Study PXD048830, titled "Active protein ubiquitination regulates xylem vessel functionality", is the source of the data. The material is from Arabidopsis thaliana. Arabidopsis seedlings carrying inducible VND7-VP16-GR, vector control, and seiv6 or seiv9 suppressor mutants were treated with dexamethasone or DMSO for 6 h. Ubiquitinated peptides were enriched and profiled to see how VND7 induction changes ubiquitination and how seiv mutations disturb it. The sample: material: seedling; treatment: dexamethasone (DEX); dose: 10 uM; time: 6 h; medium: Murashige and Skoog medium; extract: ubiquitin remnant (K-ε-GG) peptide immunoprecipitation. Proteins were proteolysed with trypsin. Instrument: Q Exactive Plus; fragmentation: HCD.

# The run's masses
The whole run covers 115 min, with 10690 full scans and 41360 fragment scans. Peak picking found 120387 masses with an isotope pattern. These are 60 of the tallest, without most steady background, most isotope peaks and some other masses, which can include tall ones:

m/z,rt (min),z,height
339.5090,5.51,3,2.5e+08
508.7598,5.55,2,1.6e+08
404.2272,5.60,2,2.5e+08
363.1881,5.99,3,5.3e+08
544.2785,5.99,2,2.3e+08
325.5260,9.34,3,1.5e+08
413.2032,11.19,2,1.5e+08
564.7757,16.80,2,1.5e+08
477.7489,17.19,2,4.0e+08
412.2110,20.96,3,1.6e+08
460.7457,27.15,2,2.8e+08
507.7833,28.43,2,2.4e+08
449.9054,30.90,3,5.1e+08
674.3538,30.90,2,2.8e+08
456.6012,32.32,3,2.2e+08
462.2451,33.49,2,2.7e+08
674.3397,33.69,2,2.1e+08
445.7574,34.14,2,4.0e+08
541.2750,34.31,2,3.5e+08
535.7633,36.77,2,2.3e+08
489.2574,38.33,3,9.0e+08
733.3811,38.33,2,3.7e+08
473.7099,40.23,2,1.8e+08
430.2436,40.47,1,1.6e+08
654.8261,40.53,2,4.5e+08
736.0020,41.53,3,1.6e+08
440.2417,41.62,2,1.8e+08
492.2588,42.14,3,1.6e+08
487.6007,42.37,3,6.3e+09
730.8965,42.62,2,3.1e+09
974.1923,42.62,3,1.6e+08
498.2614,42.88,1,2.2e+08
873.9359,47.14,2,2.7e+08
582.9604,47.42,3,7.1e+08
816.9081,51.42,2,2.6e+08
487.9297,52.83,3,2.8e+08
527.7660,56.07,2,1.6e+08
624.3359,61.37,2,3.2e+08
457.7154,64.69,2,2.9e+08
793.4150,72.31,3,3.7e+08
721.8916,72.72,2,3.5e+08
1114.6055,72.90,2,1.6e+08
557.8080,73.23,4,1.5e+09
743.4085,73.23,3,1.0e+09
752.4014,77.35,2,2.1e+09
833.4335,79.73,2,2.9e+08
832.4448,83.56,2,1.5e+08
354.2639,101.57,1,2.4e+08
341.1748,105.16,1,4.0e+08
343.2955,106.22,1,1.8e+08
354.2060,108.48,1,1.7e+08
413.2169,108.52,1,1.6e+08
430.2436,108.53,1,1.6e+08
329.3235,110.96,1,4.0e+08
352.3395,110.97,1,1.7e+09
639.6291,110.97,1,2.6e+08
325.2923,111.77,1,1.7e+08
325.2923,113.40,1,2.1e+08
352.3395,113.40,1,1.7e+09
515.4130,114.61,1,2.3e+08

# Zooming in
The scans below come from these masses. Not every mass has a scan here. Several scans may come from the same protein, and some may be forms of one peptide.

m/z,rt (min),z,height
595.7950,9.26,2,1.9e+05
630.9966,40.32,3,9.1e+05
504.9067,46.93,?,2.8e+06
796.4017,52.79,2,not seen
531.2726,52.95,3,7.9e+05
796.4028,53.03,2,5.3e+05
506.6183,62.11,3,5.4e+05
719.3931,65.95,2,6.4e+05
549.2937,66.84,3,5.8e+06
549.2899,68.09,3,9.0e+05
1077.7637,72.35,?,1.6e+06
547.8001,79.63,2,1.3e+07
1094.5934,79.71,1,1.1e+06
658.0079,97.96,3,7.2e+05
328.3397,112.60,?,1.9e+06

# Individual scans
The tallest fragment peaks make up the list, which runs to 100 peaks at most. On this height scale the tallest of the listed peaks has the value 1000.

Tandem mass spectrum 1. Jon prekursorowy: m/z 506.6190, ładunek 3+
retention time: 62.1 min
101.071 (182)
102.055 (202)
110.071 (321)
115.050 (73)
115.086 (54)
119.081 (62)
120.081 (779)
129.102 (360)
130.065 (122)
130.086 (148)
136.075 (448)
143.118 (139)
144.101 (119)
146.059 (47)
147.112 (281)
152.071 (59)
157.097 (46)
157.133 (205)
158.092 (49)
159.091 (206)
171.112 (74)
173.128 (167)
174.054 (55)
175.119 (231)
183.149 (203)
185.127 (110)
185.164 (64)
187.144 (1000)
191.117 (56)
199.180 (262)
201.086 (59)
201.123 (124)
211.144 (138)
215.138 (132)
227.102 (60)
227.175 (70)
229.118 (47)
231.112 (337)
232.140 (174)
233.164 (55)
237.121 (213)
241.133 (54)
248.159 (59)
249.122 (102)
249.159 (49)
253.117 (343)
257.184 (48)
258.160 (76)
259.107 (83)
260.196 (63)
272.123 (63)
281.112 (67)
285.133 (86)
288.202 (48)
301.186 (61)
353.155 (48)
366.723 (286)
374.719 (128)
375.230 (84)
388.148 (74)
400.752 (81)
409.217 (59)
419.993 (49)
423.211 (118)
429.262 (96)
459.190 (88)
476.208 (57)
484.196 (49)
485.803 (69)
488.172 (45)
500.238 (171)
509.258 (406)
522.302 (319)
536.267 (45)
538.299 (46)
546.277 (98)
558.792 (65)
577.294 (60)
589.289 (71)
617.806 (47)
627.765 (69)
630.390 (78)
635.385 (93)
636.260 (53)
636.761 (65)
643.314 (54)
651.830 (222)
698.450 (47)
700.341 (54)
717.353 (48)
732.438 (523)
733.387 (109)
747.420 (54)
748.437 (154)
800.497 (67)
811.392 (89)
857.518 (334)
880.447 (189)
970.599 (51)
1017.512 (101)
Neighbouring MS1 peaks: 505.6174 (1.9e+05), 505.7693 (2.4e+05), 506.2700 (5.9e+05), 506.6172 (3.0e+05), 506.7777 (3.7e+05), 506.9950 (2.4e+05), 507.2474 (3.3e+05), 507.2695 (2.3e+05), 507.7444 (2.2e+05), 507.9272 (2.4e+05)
Best match: EFEAAIGGLK[+114.0429]QIK
Confidence: 90%
Fragment assignments: 147.11 -> y1, 260.20 -> y2, 630.39 -> y4, 800.50 -> y6, 400.75 -> y6++, 857.52 -> y7, 429.26 -> y7++, 970.60 -> y8, 485.80 -> y8++, 129.10 -> y1-H2O, 130.09 -> y1-NH3, 259.11 -> b2-H2O, 388.15 -> b3-H2O, 459.19 -> b4-H2O, 102.06 -> a1, 249.12 -> a2, 101.07 -> Q immonium, 120.08 -> F immonium

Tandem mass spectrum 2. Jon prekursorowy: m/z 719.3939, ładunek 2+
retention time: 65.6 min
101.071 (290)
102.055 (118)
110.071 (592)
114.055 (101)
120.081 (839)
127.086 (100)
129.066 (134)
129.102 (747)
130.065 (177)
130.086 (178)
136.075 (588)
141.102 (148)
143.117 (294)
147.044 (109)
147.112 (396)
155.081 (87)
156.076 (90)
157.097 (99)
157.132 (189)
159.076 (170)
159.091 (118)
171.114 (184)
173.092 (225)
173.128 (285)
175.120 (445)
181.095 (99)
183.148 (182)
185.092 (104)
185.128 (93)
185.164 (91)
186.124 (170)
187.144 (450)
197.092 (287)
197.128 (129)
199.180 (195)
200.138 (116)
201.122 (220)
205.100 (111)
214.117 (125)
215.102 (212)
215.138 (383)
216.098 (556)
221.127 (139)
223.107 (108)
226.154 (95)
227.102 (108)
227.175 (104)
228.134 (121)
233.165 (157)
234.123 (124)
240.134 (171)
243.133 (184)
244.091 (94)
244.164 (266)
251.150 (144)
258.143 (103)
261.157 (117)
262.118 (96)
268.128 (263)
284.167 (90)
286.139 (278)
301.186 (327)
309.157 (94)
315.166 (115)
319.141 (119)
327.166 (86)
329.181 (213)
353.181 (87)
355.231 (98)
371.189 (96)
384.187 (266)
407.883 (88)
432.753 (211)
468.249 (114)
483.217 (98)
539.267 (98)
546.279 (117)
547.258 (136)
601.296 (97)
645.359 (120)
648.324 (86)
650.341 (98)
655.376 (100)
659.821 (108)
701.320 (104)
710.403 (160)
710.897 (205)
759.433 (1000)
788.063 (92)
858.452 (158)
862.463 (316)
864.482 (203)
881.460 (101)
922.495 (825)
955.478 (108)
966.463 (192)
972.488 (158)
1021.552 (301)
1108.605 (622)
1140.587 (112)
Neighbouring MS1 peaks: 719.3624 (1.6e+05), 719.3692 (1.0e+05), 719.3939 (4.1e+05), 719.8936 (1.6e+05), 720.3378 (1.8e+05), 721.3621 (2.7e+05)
Best match: no reliable match
Several fragments fit a peptide of similar m/z: TGGISVYPLTSSVR, charge 2, m/z 718.89; its peaks: 159.08 -> b2, 175.12 -> y1, 216.10 -> b3, 329.18 -> b4, 759.43 -> y7, 922.50 -> y8, 1108.61 -> y10

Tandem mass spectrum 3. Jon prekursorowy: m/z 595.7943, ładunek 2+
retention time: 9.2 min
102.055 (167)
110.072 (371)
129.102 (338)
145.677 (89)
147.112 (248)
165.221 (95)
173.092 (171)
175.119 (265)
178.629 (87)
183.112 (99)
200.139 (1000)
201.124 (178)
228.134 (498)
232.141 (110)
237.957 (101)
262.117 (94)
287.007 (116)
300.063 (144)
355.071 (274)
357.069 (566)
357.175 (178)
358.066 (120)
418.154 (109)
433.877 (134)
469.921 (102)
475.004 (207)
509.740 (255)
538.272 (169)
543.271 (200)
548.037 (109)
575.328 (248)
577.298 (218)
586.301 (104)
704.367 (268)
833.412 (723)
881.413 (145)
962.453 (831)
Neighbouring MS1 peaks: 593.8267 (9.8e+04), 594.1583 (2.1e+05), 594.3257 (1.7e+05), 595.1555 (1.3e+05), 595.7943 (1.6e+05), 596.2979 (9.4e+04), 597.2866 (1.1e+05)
Best match: NLEEESAK[+114.0429]R at M+1
Confidence: 99%
Fragment assignments: 175.12 -> y1, 575.33 -> y4, 704.37 -> y5, 833.41 -> y6, 962.45 -> y7, 538.27 -> y8++, 228.13 -> b2, 357.18 -> b3, 200.14 -> a2, 102.06 -> E immonium

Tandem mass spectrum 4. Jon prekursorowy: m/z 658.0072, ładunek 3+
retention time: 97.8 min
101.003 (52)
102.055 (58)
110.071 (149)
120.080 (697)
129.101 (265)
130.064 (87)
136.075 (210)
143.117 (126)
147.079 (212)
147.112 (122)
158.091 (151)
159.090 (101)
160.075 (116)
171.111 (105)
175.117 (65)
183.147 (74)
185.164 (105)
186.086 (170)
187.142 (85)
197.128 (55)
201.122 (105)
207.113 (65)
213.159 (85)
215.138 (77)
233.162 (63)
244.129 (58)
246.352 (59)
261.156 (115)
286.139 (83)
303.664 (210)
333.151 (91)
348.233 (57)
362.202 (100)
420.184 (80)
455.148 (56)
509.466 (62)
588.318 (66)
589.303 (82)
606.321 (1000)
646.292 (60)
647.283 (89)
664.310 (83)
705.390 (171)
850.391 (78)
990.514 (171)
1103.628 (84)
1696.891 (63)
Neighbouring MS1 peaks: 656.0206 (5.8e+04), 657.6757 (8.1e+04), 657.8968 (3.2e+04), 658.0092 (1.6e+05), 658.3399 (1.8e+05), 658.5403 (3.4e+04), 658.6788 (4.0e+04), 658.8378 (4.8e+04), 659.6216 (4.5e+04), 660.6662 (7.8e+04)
Best match: NAFSLMFGLGDLVPFTNK at M+1
Confidence: 99%
Fragment assignments: 147.11 -> y1, 261.16 -> y2, 362.20 -> y3, 606.32 -> y5, 303.66 -> y5++, 705.39 -> y6, 990.51 -> y9, 186.09 -> b2, 333.15 -> b3, 420.18 -> b4, 664.31 -> b6, 129.10 -> y1-H2O, 244.13 -> y2-NH3, 588.32 -> y5-H2O, 589.30 -> y5-NH3, 646.29 -> b6-H2O, 647.28 -> b6-NH3, 850.39 -> b8-H2O, 158.09 -> a2, 143.12 -> internal GL-CO, 171.11 -> internal GL, 185.16 -> internal LV-CO, 197.13 -> internal VP, 201.12 -> internal SL, 213.16 -> internal LV, 286.14 -> internal LGD, 120.08 -> F immonium

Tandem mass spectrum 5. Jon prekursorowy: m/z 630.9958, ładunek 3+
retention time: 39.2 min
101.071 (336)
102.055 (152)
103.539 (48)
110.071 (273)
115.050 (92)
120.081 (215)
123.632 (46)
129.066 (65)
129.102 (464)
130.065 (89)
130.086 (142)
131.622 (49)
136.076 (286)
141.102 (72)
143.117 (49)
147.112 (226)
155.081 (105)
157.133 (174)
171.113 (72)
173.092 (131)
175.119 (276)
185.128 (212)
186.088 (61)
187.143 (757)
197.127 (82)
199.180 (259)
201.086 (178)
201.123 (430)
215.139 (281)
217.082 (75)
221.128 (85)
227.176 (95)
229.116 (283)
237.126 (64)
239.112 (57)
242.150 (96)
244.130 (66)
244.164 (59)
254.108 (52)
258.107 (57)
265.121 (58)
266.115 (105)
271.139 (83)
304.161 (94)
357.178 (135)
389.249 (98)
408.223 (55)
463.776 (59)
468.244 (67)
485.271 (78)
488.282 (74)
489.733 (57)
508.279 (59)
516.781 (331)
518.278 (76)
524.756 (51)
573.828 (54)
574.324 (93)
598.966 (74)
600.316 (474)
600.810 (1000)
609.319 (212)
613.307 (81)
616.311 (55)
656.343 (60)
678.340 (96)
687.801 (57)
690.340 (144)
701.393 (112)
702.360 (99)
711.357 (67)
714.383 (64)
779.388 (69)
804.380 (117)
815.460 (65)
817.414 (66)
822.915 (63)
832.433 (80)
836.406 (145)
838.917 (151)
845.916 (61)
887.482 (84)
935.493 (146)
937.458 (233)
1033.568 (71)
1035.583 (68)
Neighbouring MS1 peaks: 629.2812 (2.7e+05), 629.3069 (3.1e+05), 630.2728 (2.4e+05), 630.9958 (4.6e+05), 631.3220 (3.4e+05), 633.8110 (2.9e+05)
Best match: VEQITAALQTGTSSDK[+114.0429]K
Confidence: 99%
Fragment assignments: 147.11 -> y1, 389.25 -> y2, 678.34 -> y5, 779.39 -> y6, 836.41 -> y7, 937.46 -> y8, 711.36 -> y13++, 229.12 -> b2, 357.18 -> b3, 129.10 -> y1-H2O, 130.09 -> y1-NH3, 244.13 -> y3-NH3++, 524.76 -> y9-NH3++, 616.31 -> y11-H2O++, 702.36 -> y13-H2O++, 201.12 -> a2, 101.07 -> Q immonium, 102.06 -> E immonium

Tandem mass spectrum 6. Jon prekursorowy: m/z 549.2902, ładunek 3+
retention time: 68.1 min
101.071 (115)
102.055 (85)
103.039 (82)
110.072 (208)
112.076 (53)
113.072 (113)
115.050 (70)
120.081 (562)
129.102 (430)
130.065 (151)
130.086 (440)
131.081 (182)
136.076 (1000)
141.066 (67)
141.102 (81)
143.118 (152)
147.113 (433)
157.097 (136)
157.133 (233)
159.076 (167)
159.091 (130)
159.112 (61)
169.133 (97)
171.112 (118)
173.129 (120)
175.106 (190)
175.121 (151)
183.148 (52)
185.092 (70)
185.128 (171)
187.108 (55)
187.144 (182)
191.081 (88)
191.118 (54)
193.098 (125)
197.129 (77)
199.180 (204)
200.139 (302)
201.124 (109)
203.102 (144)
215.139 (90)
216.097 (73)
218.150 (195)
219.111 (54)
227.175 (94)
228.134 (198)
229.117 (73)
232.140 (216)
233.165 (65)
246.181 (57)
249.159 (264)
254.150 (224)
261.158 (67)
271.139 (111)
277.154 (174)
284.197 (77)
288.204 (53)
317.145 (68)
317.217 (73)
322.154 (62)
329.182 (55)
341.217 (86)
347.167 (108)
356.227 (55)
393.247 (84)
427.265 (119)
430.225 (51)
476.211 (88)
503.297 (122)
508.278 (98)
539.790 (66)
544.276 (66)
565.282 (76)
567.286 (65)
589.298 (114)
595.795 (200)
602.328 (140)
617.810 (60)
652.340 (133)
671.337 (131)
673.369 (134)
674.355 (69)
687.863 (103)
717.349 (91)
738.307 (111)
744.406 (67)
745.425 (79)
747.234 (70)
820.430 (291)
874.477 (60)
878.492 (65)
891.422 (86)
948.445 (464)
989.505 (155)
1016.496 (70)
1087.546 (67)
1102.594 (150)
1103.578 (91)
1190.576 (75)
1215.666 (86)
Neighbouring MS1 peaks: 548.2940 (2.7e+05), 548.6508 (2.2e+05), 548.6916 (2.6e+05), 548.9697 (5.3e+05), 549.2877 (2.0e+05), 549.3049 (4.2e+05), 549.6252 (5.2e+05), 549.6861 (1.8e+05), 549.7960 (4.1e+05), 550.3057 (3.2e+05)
Best match: GTLALK[+114.0429]GGYYDFVK
Confidence: 99%
Fragment assignments: 147.11 -> y1, 246.18 -> y2, 393.25 -> y3, 197.13 -> y3++, 508.28 -> y4, 671.34 -> y5, 891.42 -> y7, 948.45 -> y8, 1190.58 -> y9, 595.80 -> y9++, 652.34 -> y10++, 687.86 -> y11++, 744.41 -> y12++, 159.08 -> b2, 129.10 -> y1-H2O, 130.09 -> y1-NH3, 141.07 -> b2-H2O, 254.15 -> b3-H2O, 131.08 -> a2, 427.27 -> internal ALK[+114.0429], 120.08 -> F immonium, 136.08 -> Y immonium

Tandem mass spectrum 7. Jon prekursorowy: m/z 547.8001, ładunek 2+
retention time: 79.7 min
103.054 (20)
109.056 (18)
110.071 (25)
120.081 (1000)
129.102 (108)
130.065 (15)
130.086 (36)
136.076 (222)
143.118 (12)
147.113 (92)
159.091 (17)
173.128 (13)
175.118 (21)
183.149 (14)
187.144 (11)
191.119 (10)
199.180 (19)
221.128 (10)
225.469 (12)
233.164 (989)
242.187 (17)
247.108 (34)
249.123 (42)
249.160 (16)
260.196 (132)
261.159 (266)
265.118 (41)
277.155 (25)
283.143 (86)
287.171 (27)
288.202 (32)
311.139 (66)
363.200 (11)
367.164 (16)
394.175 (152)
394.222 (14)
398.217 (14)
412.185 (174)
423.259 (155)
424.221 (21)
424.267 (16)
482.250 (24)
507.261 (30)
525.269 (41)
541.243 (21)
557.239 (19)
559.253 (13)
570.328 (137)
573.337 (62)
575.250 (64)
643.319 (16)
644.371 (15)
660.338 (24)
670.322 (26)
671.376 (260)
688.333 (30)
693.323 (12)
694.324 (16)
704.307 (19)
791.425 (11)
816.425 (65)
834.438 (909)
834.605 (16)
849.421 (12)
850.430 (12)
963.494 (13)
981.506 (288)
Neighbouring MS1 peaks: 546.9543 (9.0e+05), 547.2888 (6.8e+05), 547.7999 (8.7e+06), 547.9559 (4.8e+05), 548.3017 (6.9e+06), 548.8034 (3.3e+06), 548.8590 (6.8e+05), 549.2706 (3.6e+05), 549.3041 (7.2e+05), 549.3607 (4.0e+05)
Best match: LFYTFYLK
Confidence: 99%
Fragment assignments: 147.11 -> y1, 260.20 -> y2, 423.26 -> y3, 570.33 -> y4, 671.38 -> y5, 834.44 -> y6, 981.51 -> y7, 261.16 -> b2, 424.22 -> b3, 525.27 -> b4, 129.10 -> y1-H2O, 130.09 -> y1-NH3, 242.19 -> y2-H2O, 277.16 -> y4-NH3++, 816.43 -> y6-H2O, 963.49 -> y7-H2O, 482.25 -> y7-H2O++, 507.26 -> b4-H2O, 233.16 -> a2, 221.13 -> internal TF-CO, 247.11 -> internal YT-H2O, 249.12 -> internal TF, 265.12 -> internal YT, 283.14 -> internal FY-CO, 311.14 -> internal FY, 394.18 -> internal FYT-H2O, 412.19 -> internal FYT, 559.25 -> internal FYTF, 575.25 -> internal YTFY, 120.08 -> F immonium, 136.08 -> Y immonium
Probable co-eluting peptide: LHFFM[+15.9949]VGFAPLTSR, charge 3, m/z 546.96; its peaks: 175.12 -> y1, 363.20 -> y3, 398.22 -> b3, 573.34 -> y5, 644.37 -> y6

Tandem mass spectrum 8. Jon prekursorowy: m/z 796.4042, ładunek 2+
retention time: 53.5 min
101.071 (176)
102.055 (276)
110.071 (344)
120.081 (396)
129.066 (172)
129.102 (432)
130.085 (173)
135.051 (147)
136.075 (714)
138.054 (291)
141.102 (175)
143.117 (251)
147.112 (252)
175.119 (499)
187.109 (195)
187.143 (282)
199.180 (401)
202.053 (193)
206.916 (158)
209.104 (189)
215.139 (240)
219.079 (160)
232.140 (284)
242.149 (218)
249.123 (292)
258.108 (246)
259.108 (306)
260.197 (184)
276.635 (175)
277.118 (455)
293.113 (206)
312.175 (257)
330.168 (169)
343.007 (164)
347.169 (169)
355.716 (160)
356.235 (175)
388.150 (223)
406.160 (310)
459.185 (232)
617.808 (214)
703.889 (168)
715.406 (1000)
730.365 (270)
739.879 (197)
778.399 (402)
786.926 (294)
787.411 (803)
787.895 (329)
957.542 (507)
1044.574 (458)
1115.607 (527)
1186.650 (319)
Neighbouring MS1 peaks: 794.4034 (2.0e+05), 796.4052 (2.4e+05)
Best match: EFEAASK[+114.0429]GLEQLR
Confidence: 99%
Fragment assignments: 175.12 -> y1, 715.41 -> y6, 957.54 -> y7, 1044.57 -> y8, 1115.61 -> y9, 1186.65 -> y10, 277.12 -> b2, 406.16 -> b3, 259.11 -> b2-H2O, 388.15 -> b3-H2O, 459.19 -> b4-H2O, 102.06 -> a1, 249.12 -> a2, 787.90 -> precursor-NH3++, 242.15 -> internal QL, 258.11 -> internal EQ, 101.07 -> Q immonium, 120.08 -> F immonium

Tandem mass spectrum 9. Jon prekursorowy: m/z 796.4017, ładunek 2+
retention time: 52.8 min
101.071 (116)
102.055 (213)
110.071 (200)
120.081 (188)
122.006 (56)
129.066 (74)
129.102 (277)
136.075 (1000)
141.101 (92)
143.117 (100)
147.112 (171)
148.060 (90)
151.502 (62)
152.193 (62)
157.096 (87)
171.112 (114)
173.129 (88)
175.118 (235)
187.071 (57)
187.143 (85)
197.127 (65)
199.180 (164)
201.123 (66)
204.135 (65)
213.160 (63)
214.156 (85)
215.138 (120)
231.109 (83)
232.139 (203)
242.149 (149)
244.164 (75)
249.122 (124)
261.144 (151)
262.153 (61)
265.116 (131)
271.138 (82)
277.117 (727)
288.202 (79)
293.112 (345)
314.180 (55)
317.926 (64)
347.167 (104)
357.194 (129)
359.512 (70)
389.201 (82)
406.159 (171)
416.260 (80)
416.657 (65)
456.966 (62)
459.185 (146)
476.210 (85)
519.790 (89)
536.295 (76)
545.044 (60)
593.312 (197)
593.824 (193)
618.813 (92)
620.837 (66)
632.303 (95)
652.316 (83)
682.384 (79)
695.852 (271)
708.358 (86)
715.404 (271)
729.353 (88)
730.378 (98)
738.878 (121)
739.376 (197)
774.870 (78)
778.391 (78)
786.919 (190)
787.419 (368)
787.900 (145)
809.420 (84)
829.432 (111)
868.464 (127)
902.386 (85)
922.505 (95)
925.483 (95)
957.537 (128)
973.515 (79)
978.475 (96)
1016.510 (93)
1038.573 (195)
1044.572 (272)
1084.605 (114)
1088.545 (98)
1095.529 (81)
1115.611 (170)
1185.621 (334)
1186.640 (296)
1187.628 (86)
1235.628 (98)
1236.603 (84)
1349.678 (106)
The same precursor as scan 8. The peaks in common include that scan's b2, b3, y1, y6, y7, y8, y9 and y10.
Best match: EFEAASK[+114.0429]GLEQLR
Confidence: 90%
Fragment assignments: 175.12 -> y1, 288.20 -> y2, 416.26 -> y3, 715.40 -> y6, 957.54 -> y7, 1044.57 -> y8, 1115.61 -> y9, 1186.64 -> y10, 593.82 -> y10++, 277.12 -> b2, 406.16 -> b3, 459.19 -> b4-H2O, 102.06 -> a1, 249.12 -> a2, 787.90 -> precursor-NH3++, 101.07 -> Q immonium, 120.08 -> F immonium

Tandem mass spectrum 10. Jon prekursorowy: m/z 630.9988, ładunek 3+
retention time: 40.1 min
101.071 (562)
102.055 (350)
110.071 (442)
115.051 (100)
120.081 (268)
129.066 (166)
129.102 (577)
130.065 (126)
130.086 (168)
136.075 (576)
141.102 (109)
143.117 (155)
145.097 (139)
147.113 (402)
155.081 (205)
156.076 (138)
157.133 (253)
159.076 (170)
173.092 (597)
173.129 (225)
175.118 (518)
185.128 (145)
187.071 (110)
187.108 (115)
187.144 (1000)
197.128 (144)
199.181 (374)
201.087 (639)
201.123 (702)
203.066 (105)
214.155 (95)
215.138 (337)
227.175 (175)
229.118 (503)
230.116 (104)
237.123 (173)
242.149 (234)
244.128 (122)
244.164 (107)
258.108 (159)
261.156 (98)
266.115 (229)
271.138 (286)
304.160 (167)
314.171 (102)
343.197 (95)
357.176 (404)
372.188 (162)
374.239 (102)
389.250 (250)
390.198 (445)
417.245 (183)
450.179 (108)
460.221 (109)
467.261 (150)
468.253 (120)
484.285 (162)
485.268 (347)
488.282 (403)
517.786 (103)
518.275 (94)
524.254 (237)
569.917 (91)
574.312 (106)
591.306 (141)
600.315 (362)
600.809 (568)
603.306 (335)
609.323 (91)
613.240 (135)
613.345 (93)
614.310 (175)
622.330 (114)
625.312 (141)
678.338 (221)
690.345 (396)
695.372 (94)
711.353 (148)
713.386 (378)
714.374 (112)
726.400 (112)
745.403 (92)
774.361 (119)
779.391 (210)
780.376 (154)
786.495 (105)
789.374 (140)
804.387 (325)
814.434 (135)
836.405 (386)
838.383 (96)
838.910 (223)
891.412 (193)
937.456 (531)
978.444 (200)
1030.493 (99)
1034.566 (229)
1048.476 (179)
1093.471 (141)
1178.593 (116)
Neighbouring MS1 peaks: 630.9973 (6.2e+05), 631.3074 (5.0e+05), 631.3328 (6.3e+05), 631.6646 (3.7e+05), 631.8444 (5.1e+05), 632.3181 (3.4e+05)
The same precursor as scan 5. Shared peaks include that scan's b3, y1, y2, y5, y6, y7, y8 and y13++.
Best match: VEQITAALQTGTSSDK[+114.0429]K
Confidence: 98%
Fragment assignments: 147.11 -> y1, 389.25 -> y2, 591.31 -> y4, 678.34 -> y5, 779.39 -> y6, 390.20 -> y6++, 836.41 -> y7, 937.46 -> y8, 1178.59 -> y10, 625.31 -> y11++, 711.35 -> y13++, 229.12 -> b2, 357.18 -> b3, 713.39 -> b7, 129.10 -> y1-H2O, 130.09 -> y1-NH3, 244.13 -> y3-NH3++, 460.22 -> y8-H2O++, 1048.48 -> y9-NH3, 524.25 -> y9-H2O++, 695.37 -> b7-H2O, 201.12 -> a2, 343.20 -> internal QIT, 101.07 -> Q immonium, 102.06 -> E immonium

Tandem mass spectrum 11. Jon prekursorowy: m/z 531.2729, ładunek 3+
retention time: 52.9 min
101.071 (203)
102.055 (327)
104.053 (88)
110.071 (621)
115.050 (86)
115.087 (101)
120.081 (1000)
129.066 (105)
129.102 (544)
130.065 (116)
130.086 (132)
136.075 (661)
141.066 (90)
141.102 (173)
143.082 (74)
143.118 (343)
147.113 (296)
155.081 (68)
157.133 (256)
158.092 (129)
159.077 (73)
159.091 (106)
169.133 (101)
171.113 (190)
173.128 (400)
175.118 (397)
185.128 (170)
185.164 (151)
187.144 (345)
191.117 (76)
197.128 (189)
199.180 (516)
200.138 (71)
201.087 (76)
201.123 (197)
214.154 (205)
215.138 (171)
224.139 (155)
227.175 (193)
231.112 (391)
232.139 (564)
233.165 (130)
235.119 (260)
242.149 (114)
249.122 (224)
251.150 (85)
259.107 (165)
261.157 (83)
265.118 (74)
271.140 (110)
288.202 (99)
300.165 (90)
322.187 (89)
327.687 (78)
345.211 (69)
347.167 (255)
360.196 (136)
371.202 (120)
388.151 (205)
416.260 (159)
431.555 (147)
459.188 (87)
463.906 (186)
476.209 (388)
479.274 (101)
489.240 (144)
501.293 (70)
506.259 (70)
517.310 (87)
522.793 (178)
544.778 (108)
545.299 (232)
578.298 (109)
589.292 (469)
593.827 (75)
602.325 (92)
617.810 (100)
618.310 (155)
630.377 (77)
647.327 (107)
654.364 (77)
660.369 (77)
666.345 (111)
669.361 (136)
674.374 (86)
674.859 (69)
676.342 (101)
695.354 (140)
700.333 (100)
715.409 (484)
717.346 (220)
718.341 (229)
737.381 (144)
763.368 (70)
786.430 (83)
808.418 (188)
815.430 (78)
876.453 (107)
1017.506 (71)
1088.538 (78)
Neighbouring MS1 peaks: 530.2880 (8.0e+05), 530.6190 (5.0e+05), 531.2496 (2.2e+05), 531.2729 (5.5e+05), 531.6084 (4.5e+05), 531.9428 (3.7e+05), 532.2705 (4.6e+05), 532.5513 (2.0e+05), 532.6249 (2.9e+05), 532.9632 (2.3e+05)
The same neutral mass as scan 9, in a different charge state and at about the same time. The peaks in common include that scan's y1, y2, y3, y6 and y10++.
Best match: EFEAASK[+114.0429]GLEQLR
Confidence: 99%
Fragment assignments: 175.12 -> y1, 288.20 -> y2, 416.26 -> y3, 545.30 -> y4, 715.41 -> y6, 479.27 -> y7++, 522.79 -> y8++, 593.83 -> y10++, 158.09 -> y1-NH3, 259.11 -> b2-H2O, 388.15 -> b3-H2O, 459.19 -> b4-H2O, 102.06 -> a1, 249.12 -> a2, 101.07 -> Q immonium, 120.08 -> F immonium

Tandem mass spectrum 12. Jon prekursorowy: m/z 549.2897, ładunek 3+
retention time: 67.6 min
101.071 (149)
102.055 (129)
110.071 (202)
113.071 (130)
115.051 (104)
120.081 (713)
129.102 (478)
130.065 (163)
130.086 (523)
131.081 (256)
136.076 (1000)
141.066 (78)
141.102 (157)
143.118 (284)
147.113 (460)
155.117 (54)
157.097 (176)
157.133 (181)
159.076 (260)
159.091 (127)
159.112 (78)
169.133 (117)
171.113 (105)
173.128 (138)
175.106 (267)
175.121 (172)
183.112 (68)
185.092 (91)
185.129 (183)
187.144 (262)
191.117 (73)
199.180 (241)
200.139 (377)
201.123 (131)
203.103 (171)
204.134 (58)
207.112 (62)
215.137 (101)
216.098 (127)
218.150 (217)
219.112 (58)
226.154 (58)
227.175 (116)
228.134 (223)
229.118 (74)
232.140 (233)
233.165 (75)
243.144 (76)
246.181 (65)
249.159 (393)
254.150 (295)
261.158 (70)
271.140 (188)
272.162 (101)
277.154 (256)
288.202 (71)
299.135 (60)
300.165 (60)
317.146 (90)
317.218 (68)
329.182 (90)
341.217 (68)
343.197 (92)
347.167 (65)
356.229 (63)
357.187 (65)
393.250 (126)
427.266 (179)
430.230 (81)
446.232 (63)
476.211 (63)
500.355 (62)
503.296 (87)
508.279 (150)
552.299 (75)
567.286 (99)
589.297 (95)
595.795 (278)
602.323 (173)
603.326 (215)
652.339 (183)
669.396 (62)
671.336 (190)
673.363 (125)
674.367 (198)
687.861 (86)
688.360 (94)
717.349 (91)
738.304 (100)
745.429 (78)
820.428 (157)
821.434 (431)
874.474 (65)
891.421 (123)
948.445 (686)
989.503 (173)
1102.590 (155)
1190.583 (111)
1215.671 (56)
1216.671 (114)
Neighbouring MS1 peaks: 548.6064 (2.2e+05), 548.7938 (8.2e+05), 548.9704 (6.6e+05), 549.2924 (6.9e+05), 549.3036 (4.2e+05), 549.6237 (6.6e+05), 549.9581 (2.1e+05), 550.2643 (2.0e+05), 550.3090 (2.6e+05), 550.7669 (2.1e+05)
The same precursor as scan 6. The peaks in common include that scan's y4, y5, y7, y8, y9, y9++, y10++ and y11++.
Best match: GTLALK[+114.0429]GGYYDFVK
Confidence: 99%
Fragment assignments: 147.11 -> y1, 246.18 -> y2, 393.25 -> y3, 508.28 -> y4, 671.34 -> y5, 891.42 -> y7, 948.45 -> y8, 1190.58 -> y9, 595.80 -> y9++, 652.34 -> y10++, 687.86 -> y11++, 159.08 -> b2, 272.16 -> b3, 343.20 -> b4, 129.10 -> y1-H2O, 130.09 -> y1-NH3, 141.07 -> b2-H2O, 254.15 -> b3-H2O, 131.08 -> a2, 357.19 -> internal K[+114.0429]GG, 427.27 -> internal ALK[+114.0429], 120.08 -> F immonium, 136.08 -> Y immonium, 688.36 -> y11++ iso1
Probable co-eluting peptide: YLFAGVVDGR, charge 2, m/z 548.79; its peaks: 232.14 -> y2, 277.15 -> b2, 347.17 -> y3, 446.23 -> y4, 602.32 -> y6, 673.36 -> y7, 820.43 -> y8

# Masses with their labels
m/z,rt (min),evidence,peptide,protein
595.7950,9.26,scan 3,NLEEESAK[+114.0429]R at M+1,TSA1
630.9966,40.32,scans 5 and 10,VEQITAALQTGTSSDK[+114.0429]K,BCA1
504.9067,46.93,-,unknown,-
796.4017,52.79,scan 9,EFEAASK[+114.0429]GLEQLR,TSA1
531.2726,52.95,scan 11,EFEAASK[+114.0429]GLEQLR,TSA1
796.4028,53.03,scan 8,EFEAASK[+114.0429]GLEQLR,TSA1
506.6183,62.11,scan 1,EFEAAIGGLK[+114.0429]QIK,TSA1
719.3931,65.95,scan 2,unknown,-
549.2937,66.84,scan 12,GTLALK[+114.0429]GGYYDFVK,BCA1
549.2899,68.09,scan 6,GTLALK[+114.0429]GGYYDFVK,BCA1
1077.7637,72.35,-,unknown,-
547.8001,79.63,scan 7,LFYTFYLK,AOC2 (or a close relative)
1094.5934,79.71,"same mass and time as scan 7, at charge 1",LFYTFYLK,AOC2 (or a close relative)
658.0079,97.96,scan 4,NAFSLMFGLGDLVPFTNK at M+1,AOC2
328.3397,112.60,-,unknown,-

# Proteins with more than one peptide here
- Scans 1, 3, 8, 9 and 11: 3 peptides of TSK-associating protein 1 (TSA1, F4ICX9). These scans cover residues 268-280, 421-433 and 439-447 of its 759 residues.
- Scans 4 and 7: 2 peptides of Allene oxide cyclase 2, chloroplastic (AOC2, Q9LS02). These scans cover residues 102-119 and 205-212 of its 253 residues. 1 of the peptides could also come from a close relative.
- Scans 5, 6, 10 and 12: 2 peptides of Beta carbonic anhydrase 1, chloroplastic (BCA1, P27140). These scans cover residues 108-124 and 305-318 of its 347 residues.